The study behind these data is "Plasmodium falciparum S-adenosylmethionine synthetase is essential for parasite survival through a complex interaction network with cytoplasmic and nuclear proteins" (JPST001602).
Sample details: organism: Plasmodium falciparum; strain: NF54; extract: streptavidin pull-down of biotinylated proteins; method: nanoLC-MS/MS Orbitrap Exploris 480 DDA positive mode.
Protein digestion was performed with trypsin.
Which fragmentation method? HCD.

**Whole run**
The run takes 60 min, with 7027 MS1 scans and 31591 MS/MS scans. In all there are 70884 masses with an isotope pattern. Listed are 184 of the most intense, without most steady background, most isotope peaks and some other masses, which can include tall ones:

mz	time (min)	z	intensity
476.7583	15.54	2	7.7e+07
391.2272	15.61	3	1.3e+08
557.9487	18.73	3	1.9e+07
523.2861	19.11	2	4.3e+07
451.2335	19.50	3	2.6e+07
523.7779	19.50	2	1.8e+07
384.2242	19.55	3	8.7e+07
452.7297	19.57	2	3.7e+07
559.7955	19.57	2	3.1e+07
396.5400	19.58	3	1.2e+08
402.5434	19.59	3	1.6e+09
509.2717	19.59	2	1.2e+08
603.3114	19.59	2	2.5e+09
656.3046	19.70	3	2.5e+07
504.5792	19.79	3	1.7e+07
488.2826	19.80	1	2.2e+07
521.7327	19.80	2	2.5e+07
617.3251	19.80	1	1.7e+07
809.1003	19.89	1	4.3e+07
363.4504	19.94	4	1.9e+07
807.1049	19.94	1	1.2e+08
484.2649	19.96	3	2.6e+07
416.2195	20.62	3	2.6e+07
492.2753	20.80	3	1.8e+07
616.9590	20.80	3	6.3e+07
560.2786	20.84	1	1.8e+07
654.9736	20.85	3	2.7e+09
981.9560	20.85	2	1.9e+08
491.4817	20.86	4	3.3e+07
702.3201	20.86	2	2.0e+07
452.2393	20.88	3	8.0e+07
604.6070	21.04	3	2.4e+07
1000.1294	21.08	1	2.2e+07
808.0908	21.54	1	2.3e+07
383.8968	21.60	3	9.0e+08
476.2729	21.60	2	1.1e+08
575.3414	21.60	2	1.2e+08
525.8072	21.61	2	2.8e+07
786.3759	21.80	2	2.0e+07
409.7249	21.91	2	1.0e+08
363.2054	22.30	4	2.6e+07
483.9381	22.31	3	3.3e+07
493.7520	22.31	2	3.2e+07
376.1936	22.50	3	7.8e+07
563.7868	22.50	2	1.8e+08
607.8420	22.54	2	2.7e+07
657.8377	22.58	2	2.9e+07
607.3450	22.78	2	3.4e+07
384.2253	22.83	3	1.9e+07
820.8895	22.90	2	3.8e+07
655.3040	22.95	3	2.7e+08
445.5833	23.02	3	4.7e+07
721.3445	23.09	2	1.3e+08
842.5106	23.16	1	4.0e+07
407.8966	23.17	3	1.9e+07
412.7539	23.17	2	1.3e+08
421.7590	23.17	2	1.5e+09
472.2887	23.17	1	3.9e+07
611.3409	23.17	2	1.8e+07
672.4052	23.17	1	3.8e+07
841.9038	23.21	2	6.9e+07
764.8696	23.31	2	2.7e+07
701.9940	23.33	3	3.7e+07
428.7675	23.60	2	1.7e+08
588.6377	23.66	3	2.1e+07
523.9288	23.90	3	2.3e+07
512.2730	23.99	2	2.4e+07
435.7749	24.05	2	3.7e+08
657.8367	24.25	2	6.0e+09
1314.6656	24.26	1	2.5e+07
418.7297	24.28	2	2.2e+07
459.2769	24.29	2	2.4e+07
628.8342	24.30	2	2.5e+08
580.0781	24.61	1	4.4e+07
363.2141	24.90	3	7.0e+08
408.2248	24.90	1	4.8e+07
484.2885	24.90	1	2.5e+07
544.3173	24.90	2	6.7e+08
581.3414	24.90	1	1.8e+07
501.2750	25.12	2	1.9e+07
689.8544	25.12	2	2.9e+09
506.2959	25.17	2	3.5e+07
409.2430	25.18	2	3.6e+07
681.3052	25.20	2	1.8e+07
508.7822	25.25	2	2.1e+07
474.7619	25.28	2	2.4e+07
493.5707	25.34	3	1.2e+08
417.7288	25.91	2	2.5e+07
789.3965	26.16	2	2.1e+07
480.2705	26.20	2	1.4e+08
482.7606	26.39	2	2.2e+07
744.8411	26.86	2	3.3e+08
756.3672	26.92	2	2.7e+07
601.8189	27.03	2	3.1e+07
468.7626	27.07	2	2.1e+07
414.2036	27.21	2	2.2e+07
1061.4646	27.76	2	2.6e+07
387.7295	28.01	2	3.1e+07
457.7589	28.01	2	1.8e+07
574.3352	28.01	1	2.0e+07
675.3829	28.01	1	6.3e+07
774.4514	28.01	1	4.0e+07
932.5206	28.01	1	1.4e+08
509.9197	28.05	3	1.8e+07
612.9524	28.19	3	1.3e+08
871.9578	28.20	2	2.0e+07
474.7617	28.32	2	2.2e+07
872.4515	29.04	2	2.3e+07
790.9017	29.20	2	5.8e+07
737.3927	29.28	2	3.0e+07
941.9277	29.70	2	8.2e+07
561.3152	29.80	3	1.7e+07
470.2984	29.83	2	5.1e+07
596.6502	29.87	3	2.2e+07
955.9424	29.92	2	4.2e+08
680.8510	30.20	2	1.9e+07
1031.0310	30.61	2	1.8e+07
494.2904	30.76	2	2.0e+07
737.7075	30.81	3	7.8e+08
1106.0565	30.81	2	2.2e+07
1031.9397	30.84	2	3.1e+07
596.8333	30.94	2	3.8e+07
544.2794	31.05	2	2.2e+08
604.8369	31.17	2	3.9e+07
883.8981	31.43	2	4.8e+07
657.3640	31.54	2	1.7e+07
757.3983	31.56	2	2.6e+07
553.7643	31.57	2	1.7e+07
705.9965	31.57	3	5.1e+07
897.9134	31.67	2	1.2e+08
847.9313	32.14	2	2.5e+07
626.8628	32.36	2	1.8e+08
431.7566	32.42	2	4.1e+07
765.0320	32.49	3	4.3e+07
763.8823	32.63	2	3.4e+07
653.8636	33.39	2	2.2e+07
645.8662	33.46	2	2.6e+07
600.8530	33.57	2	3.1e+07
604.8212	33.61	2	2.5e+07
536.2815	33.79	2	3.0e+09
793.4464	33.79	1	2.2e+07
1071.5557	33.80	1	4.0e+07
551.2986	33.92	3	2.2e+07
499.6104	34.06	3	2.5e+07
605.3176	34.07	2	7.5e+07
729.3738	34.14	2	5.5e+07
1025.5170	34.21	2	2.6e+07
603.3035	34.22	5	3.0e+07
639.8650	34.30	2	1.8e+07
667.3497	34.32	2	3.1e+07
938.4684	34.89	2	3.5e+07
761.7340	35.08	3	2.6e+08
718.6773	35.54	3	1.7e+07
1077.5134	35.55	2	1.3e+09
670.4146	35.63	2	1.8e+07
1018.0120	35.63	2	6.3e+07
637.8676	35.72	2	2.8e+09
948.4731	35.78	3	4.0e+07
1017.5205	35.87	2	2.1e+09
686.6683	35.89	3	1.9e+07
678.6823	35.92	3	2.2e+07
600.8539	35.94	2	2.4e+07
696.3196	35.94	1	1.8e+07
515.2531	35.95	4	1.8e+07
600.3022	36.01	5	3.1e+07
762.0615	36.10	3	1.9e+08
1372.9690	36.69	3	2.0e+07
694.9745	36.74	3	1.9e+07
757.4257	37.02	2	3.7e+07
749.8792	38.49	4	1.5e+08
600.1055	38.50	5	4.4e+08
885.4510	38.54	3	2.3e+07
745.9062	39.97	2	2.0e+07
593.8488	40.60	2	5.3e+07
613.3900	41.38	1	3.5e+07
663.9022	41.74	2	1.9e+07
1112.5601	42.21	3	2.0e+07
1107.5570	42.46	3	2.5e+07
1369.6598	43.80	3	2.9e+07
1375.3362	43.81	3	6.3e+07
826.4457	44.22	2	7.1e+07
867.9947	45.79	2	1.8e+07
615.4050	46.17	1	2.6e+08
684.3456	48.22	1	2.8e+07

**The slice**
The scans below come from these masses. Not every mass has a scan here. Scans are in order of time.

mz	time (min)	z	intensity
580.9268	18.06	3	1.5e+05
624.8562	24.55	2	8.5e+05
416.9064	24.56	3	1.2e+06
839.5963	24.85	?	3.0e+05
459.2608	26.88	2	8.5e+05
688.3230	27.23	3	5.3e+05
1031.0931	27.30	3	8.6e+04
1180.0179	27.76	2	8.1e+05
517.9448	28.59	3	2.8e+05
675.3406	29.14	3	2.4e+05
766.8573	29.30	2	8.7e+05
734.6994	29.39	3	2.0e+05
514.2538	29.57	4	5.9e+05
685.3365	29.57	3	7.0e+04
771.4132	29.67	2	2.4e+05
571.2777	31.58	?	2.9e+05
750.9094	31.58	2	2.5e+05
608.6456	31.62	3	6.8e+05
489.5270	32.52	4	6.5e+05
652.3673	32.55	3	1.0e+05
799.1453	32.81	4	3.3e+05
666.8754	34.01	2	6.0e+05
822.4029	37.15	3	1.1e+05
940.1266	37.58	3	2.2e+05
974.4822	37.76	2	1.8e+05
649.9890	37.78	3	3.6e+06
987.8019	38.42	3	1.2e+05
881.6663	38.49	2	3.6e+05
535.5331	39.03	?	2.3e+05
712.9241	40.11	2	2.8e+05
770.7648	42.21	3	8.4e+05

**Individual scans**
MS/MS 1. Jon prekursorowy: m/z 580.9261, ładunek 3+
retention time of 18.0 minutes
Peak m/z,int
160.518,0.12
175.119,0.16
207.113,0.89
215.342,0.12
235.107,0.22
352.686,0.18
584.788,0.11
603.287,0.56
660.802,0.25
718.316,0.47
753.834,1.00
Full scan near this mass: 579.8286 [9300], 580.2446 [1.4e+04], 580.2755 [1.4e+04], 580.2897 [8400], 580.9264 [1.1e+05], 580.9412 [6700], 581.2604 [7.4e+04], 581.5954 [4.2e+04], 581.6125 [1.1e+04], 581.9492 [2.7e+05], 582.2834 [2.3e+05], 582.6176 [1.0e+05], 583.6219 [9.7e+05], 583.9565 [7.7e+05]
Sequences that fit:
  AYADDTGVEDMRNQR (confidence 90%)
Identified fragments:
y1: 175.119
y5²⁺: 352.686
y10²⁺: 603.287
y11²⁺: 660.802
y12²⁺: 718.316
y13²⁺: 753.834
b2: 235.107
a2: 207.113

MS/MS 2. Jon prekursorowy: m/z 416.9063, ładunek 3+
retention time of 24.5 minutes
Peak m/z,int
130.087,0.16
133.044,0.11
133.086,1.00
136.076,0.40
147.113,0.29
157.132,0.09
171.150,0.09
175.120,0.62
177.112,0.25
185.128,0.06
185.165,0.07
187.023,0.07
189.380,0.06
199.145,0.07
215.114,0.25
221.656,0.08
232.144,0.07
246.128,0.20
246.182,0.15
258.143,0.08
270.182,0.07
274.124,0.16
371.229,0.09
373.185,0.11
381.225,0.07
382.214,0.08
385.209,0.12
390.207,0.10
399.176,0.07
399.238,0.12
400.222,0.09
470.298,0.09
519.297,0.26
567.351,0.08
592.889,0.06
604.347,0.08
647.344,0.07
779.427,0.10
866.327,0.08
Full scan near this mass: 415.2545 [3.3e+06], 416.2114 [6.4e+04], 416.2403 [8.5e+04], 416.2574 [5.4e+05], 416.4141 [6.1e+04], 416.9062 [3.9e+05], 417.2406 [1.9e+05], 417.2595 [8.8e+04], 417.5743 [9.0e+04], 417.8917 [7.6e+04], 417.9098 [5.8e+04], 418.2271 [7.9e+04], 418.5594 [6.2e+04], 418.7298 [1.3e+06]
Sequences that fit:
  LKEVPYC(cam)IVK (confidence 99%)
Identified fragments:
y1: 147.113
y2: 246.182
y4: 519.297
y6²⁺: 390.207
b3: 371.229
b4: 470.298
b5: 567.351
y1-NH3: 130.087
b3-H2O²⁺: 177.112
C(cam) immonium: 133.044
Y immonium: 136.076

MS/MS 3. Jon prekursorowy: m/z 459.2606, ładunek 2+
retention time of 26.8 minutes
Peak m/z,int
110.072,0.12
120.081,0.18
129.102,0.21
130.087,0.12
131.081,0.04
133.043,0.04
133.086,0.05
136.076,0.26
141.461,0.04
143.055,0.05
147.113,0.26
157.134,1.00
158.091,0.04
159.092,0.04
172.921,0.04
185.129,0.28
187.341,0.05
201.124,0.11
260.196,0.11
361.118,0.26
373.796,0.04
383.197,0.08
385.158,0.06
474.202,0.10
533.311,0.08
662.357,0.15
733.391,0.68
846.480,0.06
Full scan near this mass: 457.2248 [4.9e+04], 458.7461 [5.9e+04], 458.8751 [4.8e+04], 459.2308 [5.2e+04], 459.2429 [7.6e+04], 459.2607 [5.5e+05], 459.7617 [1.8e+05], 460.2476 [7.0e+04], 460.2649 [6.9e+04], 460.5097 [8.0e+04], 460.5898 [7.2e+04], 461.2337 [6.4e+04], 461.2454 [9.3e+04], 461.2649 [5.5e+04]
Sequences that fit:
  ALAEC(cam)LLK (confidence 99%)
Identified fragments:
y1: 147.113
y2: 260.196
y4: 533.311
y5: 662.357
y6: 733.391
y7: 846.480
b2: 185.129
y1-H2O: 129.102
y1-NH3: 130.087
a2: 157.134
internal AEC(cam): 361.118
internal LAEC(cam): 474.202
C(cam) immonium: 133.043

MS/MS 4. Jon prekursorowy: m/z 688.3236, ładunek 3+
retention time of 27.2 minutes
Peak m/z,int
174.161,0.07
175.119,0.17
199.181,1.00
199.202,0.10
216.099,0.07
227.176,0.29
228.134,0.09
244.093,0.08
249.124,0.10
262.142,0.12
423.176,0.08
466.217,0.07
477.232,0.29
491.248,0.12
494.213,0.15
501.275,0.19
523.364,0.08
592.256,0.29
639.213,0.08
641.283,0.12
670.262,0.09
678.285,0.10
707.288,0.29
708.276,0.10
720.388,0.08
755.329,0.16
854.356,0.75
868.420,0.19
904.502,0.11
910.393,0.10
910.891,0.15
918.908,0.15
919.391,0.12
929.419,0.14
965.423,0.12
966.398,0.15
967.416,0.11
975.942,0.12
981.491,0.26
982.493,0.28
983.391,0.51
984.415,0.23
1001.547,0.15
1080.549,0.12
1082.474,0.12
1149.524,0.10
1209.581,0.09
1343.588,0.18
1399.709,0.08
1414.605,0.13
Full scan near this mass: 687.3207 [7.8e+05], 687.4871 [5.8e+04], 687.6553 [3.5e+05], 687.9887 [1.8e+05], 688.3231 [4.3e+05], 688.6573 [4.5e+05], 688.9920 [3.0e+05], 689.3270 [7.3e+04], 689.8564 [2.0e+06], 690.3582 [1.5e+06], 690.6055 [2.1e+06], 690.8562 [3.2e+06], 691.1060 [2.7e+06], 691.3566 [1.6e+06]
Sequences that fit:
  ILNNGHAFNVEFDDSQDK (confidence 99%)
Identified fragments:
y2: 262.142
y4: 477.232
y5: 592.256
y6: 707.288
y7: 854.356
y8: 983.391
y9: 1082.474
y11: 1343.588
y12: 1414.605
y16²⁺: 918.908
b2: 227.176
b7: 720.388
b9: 981.491
b9²⁺: 491.248
b10: 1080.549
b11: 1209.581
y16-NH3²⁺: 910.393
a2: 199.181
internal SQ: 216.099
internal LN: 228.134
internal QD: 244.093
internal NNGH: 423.176
y16-NH3²⁺ iso1: 910.891
b9 iso1: 982.493

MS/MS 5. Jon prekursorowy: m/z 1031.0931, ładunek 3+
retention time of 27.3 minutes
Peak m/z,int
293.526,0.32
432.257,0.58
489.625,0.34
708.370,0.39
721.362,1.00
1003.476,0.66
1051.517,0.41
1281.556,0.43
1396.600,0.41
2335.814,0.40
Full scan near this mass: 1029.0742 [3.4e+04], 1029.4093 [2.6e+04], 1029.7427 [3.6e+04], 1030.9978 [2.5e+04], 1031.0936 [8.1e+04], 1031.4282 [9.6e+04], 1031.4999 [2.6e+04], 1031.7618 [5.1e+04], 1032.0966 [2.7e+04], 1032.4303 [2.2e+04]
Sequences that fit:
  HVEQNIQEDDNDEEDDDDIDFEGLSR (confidence 60%)
  something unlisted (confidence 40%)
Identified fragments:
y4: 432.257
y6: 708.370
y9: 1051.517
y11: 1281.556
y12: 1396.600
b6: 721.362

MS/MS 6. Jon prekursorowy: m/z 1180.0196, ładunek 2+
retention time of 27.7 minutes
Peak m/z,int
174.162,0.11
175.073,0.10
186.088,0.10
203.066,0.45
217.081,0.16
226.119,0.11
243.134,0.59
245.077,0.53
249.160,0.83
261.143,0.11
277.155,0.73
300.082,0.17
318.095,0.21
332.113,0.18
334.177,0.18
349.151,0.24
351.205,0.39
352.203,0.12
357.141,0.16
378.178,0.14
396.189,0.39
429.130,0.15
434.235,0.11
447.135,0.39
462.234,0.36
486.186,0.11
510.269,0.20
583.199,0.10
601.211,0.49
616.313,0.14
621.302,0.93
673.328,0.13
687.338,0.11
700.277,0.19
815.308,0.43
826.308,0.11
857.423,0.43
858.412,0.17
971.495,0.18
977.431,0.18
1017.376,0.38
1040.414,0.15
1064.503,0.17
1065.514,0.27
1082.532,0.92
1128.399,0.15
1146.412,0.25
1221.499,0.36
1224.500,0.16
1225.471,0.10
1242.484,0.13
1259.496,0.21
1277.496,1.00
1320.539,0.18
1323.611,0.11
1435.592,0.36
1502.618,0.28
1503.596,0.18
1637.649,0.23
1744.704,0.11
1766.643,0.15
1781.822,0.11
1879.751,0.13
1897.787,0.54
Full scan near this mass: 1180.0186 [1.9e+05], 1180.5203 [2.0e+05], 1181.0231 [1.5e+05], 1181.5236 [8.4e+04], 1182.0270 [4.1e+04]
Sequences that fit:
  LYGQPGGPSPQPSGDEDVDSDEL (confidence 90%)
Identified fragments:
y2: 261.143
y12: 1277.496
y14: 1502.618
y19: 1897.787
b2: 277.155
b3: 334.177
b4: 462.234
b6: 616.313
b7: 673.328
b9: 857.423
b11: 1082.532
b14: 1323.611
b18: 1781.822
y2-H2O: 243.134
y12-H2O: 1259.496
y19-H2O: 1879.751
b11-H2O: 1064.503
b11-NH3: 1065.514
a2: 249.160
internal DS-CO: 175.073
internal GQ: 186.088
internal DS: 203.066
internal DE-CO: 217.081
internal QP: 226.119
internal DE: 245.077
internal DSD-H2O: 300.082
internal DSD: 318.095
internal YGQ: 349.151
internal PSGD: 357.141
internal PGGPS: 396.189
internal DSDE: 447.135
internal PSGDE: 486.186
internal PSGDED: 601.211

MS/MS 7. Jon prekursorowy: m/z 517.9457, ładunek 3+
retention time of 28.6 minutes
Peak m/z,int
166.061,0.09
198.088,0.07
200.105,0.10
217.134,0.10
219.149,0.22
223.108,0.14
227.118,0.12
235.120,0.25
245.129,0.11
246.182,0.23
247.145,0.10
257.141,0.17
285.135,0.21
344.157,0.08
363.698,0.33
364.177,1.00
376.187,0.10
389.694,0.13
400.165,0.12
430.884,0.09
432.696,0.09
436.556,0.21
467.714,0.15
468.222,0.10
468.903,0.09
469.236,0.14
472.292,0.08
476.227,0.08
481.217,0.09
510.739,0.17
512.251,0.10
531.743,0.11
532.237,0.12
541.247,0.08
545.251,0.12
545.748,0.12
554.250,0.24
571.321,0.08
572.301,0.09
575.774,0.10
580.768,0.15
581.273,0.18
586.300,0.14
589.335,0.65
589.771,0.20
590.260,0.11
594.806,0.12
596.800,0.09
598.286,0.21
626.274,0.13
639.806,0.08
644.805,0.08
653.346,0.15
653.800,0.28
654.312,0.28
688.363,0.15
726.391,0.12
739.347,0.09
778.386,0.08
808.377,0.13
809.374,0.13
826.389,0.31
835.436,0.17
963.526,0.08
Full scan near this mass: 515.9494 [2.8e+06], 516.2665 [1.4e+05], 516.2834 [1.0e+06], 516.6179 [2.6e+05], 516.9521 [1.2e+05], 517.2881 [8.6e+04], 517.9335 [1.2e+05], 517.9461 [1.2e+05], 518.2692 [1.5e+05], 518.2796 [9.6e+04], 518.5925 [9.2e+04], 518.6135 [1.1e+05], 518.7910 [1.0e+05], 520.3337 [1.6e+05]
Sequences that fit:
  VFINDKFSESIPR (confidence 90%)
Identified fragments:
y4: 472.292
y6: 688.363
y7: 835.436
y8: 963.526
y10²⁺: 596.800
y11²⁺: 653.346
b2: 247.145
b10-NH3²⁺: 575.774
a2: 219.149

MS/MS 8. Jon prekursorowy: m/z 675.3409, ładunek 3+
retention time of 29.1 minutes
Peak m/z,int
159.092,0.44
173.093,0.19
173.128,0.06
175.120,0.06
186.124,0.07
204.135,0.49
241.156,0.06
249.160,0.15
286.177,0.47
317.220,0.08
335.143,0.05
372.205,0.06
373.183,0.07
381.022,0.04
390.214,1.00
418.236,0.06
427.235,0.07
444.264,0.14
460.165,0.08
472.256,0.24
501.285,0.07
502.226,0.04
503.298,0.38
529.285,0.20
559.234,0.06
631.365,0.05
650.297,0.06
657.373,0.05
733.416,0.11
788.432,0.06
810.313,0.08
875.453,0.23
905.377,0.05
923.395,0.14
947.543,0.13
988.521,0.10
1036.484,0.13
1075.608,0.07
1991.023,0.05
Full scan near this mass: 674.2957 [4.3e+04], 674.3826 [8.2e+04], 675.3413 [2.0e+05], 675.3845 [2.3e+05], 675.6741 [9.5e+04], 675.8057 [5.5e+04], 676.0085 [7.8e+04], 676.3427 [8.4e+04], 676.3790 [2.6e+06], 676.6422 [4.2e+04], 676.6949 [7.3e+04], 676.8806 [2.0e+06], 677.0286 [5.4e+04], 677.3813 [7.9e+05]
Sequences that fit:
  YNDKEC(cam)LLISNEEVLGK (confidence 90%)
Identified fragments:
y2: 204.135
y3: 317.220
y8: 875.453
y9: 988.521
b6: 810.313
b7: 923.395
b8: 1036.484
y2-H2O: 186.124
b7-H2O: 905.377

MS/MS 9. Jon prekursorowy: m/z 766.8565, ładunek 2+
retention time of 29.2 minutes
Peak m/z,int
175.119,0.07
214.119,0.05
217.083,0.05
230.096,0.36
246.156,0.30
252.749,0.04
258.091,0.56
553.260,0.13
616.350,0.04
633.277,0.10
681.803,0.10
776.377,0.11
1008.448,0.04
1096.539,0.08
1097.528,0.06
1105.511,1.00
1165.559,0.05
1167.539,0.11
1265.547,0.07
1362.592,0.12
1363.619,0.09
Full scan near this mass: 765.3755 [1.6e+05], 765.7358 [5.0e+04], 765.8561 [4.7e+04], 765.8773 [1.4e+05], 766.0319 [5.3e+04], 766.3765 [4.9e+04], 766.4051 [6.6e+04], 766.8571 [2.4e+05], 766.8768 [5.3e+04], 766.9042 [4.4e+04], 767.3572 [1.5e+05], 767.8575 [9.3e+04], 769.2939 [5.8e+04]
Sequences that fit:
  GIPC(cam)PTMC(cam)AALDAR (confidence 99%)
Identified fragments:
y1: 175.119
y2: 246.156
y6: 616.350
y7: 776.377
y9: 1008.448
y10: 1105.511
y10²⁺: 553.260
y11: 1265.547
y11²⁺: 633.277
y12: 1362.592
y12²⁺: 681.803
internal PC(cam)-CO: 230.096
internal PC(cam): 258.091

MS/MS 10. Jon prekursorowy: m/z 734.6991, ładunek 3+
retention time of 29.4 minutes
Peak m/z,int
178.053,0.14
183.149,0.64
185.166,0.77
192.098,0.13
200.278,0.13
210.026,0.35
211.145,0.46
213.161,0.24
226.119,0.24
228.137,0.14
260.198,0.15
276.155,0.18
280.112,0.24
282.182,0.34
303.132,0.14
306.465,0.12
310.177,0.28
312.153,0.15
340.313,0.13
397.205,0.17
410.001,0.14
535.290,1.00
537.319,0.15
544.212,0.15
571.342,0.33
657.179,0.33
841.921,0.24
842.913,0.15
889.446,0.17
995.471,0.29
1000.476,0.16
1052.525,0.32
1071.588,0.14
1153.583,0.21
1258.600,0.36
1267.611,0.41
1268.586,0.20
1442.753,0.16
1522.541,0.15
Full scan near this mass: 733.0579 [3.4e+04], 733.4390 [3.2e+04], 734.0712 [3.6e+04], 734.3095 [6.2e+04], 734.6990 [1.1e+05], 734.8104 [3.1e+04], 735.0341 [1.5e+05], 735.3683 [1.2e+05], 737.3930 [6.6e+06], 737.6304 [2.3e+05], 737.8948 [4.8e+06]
Sequences that fit:
  VLC(cam)FSNTLNTYEGKGIEEK (confidence 90%)
Identified fragments:
y2: 276.155
y8: 889.446
y9: 1052.525
y10: 1153.583
y11: 1267.611
y15²⁺: 841.921
y17²⁺: 995.471
b2: 213.161
b15²⁺: 842.913
a2: 185.166
internal SNT: 303.132

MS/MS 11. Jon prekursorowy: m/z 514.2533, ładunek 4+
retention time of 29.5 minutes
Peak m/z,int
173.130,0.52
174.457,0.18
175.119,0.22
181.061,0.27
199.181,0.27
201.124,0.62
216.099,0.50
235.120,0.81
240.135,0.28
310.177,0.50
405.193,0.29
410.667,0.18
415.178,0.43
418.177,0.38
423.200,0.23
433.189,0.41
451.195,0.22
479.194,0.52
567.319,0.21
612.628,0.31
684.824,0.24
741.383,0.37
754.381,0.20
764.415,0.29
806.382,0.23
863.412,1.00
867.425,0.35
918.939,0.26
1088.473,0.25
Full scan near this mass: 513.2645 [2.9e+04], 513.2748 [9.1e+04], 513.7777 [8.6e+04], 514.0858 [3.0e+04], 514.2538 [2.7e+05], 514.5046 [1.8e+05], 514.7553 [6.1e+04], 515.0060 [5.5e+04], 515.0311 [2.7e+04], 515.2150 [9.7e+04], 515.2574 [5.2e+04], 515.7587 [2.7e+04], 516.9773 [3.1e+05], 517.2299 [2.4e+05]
Sequences that fit:
  LSQDEIDRMVNDAEKYK (confidence 90%)
Identified fragments:
y2: 310.177
y4: 567.319
y7: 867.425
y12²⁺: 741.383
y14²⁺: 863.412
b2: 201.124
y15-NH3²⁺: 918.939
a2: 173.130

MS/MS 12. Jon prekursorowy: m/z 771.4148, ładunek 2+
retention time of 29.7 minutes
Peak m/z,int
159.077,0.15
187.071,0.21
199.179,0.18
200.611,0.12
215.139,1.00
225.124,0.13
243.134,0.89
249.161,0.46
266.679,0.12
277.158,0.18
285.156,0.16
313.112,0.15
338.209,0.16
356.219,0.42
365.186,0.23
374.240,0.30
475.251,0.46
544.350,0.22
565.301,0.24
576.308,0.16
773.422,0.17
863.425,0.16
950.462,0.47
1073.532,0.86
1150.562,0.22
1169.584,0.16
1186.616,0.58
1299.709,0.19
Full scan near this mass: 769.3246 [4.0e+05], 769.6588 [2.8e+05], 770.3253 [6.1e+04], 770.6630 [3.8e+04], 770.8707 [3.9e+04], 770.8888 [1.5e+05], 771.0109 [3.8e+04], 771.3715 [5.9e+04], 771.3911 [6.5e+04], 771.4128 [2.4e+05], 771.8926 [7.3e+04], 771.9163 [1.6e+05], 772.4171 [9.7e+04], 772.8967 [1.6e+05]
Sequences that fit:
  EIIIGNENDGLLNK (confidence 90%)
Identified fragments:
y3: 374.240
y5: 544.350
y7: 773.422
y10: 1073.532
y11: 1186.616
y12: 1299.709
b2: 243.134
b3: 356.219
y11-NH3: 1169.584
b2-H2O: 225.124
b3-H2O: 338.209
b11-H2O: 1150.562
a2: 215.139
internal IGN: 285.156

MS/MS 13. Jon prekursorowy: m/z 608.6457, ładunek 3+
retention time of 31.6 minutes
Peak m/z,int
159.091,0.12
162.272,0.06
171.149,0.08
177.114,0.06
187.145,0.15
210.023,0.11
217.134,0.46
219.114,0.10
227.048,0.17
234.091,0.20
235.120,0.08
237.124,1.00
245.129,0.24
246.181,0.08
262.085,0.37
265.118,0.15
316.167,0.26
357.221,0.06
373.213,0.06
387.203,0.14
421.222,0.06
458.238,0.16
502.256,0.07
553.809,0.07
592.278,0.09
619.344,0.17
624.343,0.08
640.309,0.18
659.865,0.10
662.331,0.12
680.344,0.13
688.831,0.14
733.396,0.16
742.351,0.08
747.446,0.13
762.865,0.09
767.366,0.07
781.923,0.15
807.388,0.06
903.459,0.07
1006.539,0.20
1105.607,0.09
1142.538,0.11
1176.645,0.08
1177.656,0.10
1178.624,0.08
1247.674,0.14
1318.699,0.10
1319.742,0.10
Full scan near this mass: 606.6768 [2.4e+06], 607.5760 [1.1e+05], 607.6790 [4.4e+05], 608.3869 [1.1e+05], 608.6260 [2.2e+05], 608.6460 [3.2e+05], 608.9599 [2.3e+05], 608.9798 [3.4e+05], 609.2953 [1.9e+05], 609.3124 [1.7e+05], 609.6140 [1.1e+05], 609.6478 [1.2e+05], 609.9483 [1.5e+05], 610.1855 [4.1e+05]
Sequences that fit:
  TC(cam)PFAAAVC(cam)VKPEFVK (confidence 99%)
Identified fragments:
y2: 246.181
y5: 619.344
y6: 747.446
y8: 1006.539
y9: 1105.607
y10: 1176.645
y11: 1247.674
y11²⁺: 624.343
y12²⁺: 659.865
y13²⁺: 733.396
y14²⁺: 781.923
b2: 262.085
a2: 234.091
internal PFA: 316.167
internal PFAA: 387.203
internal PFAAA: 458.238
y10 iso1: 1177.656

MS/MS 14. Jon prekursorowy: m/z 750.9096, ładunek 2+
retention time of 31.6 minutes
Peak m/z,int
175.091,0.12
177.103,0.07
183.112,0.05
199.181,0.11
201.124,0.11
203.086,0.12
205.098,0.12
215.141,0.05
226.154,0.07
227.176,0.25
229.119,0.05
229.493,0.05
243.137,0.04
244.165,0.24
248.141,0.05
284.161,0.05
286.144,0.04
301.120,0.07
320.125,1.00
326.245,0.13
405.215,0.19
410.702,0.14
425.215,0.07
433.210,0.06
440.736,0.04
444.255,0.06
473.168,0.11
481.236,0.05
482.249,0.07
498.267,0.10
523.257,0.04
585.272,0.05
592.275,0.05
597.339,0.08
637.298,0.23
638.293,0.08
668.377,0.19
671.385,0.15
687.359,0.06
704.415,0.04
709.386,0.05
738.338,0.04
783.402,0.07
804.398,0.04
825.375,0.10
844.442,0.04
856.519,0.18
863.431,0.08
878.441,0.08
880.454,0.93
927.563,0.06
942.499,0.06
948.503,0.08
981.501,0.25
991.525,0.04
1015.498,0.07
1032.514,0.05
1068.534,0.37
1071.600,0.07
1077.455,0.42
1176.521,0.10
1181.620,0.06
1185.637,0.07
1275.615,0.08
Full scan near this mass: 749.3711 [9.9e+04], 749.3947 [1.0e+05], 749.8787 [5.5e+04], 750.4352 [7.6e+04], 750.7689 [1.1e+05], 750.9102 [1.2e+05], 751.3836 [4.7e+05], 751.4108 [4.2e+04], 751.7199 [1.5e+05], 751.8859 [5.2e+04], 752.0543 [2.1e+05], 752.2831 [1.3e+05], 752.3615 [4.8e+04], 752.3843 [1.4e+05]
Sequences that fit:
  AMLNGSAPISVDVVK (confidence 90%)
Identified fragments:
y8: 856.519
y9: 927.563
y11: 1071.600
y12: 1185.637
b2: 203.086
a2: 175.091

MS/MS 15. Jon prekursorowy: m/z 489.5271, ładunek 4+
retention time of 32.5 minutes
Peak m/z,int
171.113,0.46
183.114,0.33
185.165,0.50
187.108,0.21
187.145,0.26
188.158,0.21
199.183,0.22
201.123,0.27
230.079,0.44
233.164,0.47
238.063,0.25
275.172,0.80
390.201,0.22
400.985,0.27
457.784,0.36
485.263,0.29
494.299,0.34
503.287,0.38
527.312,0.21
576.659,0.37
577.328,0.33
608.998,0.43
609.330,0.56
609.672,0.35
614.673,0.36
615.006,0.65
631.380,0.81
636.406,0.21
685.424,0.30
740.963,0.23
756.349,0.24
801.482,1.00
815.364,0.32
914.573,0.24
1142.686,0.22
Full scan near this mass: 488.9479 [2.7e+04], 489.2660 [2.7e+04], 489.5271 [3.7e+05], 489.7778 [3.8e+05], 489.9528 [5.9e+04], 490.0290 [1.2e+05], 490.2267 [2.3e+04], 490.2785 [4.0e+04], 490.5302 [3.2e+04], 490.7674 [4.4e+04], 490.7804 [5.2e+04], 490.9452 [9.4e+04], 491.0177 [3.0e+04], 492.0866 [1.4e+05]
Sequences that fit:
  LNDDQVKDILGLKIDGAK (confidence 99%)
Identified fragments:
y3: 275.172
y4: 390.201
y5: 503.287
y6: 631.380
y8: 801.482
y9: 914.573
y9²⁺: 457.784
y11: 1142.686
y13²⁺: 685.424
y16³⁺: 576.659
y17³⁺: 614.673
y2-NH3: 201.123
p-NH3⁴⁺: 485.263
internal LG: 171.113
internal ND: 230.079
y17³⁺ iso1: 615.006

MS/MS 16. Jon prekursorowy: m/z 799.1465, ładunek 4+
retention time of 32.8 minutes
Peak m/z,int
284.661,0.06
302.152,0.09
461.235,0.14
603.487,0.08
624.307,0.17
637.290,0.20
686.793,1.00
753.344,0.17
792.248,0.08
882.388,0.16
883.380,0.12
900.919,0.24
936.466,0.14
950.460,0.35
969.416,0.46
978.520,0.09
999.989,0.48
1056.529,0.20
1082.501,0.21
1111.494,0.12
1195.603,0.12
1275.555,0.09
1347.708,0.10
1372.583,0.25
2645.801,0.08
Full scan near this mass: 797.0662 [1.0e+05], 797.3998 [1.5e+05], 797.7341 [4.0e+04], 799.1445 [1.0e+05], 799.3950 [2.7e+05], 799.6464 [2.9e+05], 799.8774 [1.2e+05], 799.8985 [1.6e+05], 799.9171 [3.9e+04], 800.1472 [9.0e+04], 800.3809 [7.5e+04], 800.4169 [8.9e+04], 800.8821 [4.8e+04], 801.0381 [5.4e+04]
Sequences that fit:
  SPSHEVLEC(cam)ALQTHPNVVIISEEYGAADK (confidence 90%)
Identified fragments:
y5: 461.235
y6: 624.307
y7: 753.344
y8: 882.388
y9: 969.416
y10: 1082.501
y11: 1195.603
b6: 637.290
b16²⁺: 900.919
b17²⁺: 950.460
b18²⁺: 999.989
b19²⁺: 1056.529

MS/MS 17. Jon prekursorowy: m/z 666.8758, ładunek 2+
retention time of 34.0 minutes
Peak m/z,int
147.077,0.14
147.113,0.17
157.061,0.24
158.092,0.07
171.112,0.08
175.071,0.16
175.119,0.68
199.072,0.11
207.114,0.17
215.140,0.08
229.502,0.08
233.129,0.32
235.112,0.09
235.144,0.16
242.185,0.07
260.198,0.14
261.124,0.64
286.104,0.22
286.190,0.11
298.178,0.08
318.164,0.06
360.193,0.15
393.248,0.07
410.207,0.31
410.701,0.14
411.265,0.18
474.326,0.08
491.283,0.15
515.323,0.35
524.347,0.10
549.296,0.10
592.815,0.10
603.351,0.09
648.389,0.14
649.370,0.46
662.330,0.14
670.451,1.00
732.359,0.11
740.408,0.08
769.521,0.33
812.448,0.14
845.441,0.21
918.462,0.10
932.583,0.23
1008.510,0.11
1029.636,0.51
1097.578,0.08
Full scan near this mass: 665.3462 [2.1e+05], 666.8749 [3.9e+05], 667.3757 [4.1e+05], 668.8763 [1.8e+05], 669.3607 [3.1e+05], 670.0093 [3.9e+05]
Sequences that fit:
  SSEPYVPVTLLK (confidence 99%)
Identified fragments:
y1: 147.113
y2: 260.198
y4: 474.326
y6: 670.451
y7: 769.521
y8: 932.583
y9: 1029.636
y9²⁺: 515.323
b2: 175.071
y2-H2O: 242.185
b2-H2O: 157.061
b3-H2O: 286.104
a2: 147.077
internal PVT: 298.178
internal PYV: 360.193
internal PVTLL: 524.347

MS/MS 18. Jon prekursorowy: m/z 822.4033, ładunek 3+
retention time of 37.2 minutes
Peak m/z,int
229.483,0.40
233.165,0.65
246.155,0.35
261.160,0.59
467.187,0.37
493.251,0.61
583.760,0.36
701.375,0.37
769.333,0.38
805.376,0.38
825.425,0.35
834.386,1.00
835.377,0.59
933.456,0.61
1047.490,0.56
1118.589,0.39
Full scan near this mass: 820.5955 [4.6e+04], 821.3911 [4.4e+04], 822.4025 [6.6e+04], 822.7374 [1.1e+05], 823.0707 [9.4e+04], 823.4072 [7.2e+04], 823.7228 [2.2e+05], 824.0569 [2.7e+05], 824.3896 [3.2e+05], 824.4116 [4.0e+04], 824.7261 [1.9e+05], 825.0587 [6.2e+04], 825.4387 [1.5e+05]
Sequences that fit:
  LFEC(cam)IKDLVNDANVDADESGLK (confidence 60%)
  something unlisted (confidence 40%)
Identified fragments:
y8: 834.386
y9: 933.456
y10: 1047.490
b2: 261.160
b9: 1118.589
a2: 233.165

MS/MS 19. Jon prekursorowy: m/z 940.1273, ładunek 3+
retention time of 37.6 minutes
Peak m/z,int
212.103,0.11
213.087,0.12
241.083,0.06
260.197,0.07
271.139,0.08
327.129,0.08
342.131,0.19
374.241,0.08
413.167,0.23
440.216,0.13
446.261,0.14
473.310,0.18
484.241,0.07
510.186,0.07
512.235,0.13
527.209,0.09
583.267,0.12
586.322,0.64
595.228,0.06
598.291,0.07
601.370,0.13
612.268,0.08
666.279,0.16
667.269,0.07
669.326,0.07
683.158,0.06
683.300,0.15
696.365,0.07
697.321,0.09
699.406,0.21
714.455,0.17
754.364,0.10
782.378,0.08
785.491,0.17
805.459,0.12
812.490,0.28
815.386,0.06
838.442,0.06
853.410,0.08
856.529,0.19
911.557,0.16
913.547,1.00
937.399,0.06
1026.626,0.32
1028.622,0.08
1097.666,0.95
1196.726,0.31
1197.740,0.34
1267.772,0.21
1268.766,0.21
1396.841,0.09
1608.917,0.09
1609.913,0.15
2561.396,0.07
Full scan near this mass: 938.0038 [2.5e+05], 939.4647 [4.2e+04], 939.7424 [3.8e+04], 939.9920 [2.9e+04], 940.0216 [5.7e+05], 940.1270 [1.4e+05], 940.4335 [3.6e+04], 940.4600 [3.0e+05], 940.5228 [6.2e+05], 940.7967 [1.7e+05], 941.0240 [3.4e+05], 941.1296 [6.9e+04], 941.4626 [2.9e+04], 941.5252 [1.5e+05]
Sequences that fit:
  EKNENSIGNAEEENYWVLLPDNLK (confidence 90%)
Identified fragments:
y2: 260.197
y3: 374.241
y5: 586.322
y6: 699.406
y7: 812.490
y8: 911.557
b7: 815.386

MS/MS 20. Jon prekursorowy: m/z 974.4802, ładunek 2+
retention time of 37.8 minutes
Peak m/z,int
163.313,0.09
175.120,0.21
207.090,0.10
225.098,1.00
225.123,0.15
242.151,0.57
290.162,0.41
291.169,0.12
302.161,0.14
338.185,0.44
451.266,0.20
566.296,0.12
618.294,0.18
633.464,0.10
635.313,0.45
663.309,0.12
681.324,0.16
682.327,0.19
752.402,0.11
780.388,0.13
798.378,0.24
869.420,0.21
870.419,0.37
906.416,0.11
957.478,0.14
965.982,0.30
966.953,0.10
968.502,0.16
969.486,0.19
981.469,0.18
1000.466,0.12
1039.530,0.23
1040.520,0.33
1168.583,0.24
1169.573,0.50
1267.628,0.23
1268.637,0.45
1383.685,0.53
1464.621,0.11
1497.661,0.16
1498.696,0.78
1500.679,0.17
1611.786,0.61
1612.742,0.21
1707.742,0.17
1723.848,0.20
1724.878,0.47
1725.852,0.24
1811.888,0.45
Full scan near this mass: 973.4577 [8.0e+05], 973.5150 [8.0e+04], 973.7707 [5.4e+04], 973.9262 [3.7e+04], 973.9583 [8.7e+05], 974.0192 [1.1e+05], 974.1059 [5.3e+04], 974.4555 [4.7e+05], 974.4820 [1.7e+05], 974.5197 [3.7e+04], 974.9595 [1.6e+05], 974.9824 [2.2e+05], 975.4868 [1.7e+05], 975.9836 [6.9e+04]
Sequences that fit:
  HSLIDDVEAVAYPSFER (confidence 99%)
Identified fragments:
y1: 175.120
y5: 635.313
y6: 798.378
y7: 869.420
y8: 968.502
y9: 1039.530
y10: 1168.583
y11: 1267.628
y13: 1497.661
y15: 1723.848
b2: 225.098
b3: 338.185
b4: 451.266
b5: 566.296
b6: 681.324
b7: 780.388
y5-NH3: 618.294
b2-H2O: 207.090
b6-H2O: 663.309
p-NH3²⁺: 965.982
internal AVA: 242.151

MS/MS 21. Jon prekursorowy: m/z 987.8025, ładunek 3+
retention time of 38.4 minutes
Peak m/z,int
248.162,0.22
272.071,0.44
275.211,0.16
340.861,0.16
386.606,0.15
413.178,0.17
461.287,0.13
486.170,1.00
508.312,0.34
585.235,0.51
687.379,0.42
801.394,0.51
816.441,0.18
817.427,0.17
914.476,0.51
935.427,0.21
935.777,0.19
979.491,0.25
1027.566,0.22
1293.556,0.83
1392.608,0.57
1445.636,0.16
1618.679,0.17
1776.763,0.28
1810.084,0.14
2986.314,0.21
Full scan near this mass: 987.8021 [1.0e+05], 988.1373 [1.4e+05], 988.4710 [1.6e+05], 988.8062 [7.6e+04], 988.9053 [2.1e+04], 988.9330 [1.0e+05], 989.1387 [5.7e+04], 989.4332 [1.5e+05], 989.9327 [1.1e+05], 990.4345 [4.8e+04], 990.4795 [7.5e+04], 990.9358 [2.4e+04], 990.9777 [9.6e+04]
Sequences that fit:
  GTPPC(cam)YIGIILGTGSN(deam)GC(cam)YYEPEWKK (confidence 90%)
Identified fragments:
y2: 275.211
y3: 461.287
y5: 687.379
y6: 816.441
y7: 979.491
y13: 1618.679
y15: 1776.763

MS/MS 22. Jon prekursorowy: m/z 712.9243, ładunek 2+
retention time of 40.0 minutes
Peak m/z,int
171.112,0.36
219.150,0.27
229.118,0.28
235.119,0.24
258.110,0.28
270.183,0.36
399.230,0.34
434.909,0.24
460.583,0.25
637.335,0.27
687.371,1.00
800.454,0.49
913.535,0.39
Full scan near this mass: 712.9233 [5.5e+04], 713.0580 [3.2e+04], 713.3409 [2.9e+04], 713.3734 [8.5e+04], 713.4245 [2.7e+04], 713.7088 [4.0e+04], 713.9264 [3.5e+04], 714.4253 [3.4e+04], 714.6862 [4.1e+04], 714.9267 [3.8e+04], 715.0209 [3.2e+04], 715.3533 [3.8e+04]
Sequences that fit:
  GIVEIIIPSLNEK (confidence 99%)
Identified fragments:
y6: 687.371
y7: 800.454
y8: 913.535
b2: 171.112
b3: 270.183
b4: 399.230
internal VE: 229.118

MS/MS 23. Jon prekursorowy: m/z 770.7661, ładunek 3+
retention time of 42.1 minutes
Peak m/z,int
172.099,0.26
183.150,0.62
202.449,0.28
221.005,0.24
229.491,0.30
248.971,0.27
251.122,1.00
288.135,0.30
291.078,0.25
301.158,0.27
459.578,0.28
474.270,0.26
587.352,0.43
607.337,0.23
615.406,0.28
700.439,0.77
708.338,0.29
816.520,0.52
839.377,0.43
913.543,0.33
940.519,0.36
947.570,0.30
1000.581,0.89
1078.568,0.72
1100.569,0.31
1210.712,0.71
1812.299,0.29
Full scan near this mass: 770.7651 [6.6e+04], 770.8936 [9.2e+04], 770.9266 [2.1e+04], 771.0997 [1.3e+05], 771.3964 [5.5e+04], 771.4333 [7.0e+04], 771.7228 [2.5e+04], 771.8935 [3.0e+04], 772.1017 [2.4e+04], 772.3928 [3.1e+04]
Sequences that fit:
  EKDILLEVC(cam)PISNVLLNNVK (confidence 90%)
Identified fragments:
y4: 474.270
y5: 587.352
y6: 700.439
y8: 913.543
y9: 1000.581
y11: 1210.712
b8: 940.519
b9: 1100.569
y3-NH3²⁺: 172.099

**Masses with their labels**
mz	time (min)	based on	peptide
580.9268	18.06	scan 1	AYADDTGVEDMRNQR
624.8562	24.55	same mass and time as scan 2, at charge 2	LKEVPYC(cam)IVK
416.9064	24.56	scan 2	LKEVPYC(cam)IVK
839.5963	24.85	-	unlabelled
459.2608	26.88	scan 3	ALAEC(cam)LLK
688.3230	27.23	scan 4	ILNNGHAFNVEFDDSQDK
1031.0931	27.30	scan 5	HVEQNIQEDDNDEEDDDDIDFEGLSR (uncertain)
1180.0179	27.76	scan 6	LYGQPGGPSPQPSGDEDVDSDEL
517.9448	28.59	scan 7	VFINDKFSESIPR
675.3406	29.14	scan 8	YNDKEC(cam)LLISNEEVLGK
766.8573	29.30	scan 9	GIPC(cam)PTMC(cam)AALDAR
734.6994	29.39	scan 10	VLC(cam)FSNTLNTYEGKGIEEK
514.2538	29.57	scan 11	LSQDEIDRMVNDAEKYK
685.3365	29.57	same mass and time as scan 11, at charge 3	LSQDEIDRMVNDAEKYK
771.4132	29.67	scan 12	EIIIGNENDGLLNK
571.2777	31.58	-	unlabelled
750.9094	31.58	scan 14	AMLNGSAPISVDVVK
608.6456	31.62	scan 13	TC(cam)PFAAAVC(cam)VKPEFVK
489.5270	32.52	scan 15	LNDDQVKDILGLKIDGAK
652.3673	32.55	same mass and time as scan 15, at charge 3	LNDDQVKDILGLKIDGAK
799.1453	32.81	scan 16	SPSHEVLEC(cam)ALQTHPNVVIISEEYGAADK
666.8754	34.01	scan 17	SSEPYVPVTLLK
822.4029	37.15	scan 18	LFEC(cam)IKDLVNDANVDADESGLK (uncertain)
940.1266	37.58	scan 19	EKNENSIGNAEEENYWVLLPDNLK
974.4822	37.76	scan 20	HSLIDDVEAVAYPSFER
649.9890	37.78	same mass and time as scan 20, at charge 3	HSLIDDVEAVAYPSFER
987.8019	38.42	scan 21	GTPPC(cam)YIGIILGTGSN(deam)GC(cam)YYEPEWKK
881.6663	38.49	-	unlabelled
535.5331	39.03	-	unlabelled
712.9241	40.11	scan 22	GIVEIIIPSLNEK
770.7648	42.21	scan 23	EKDILLEVC(cam)PISNVLLNNVK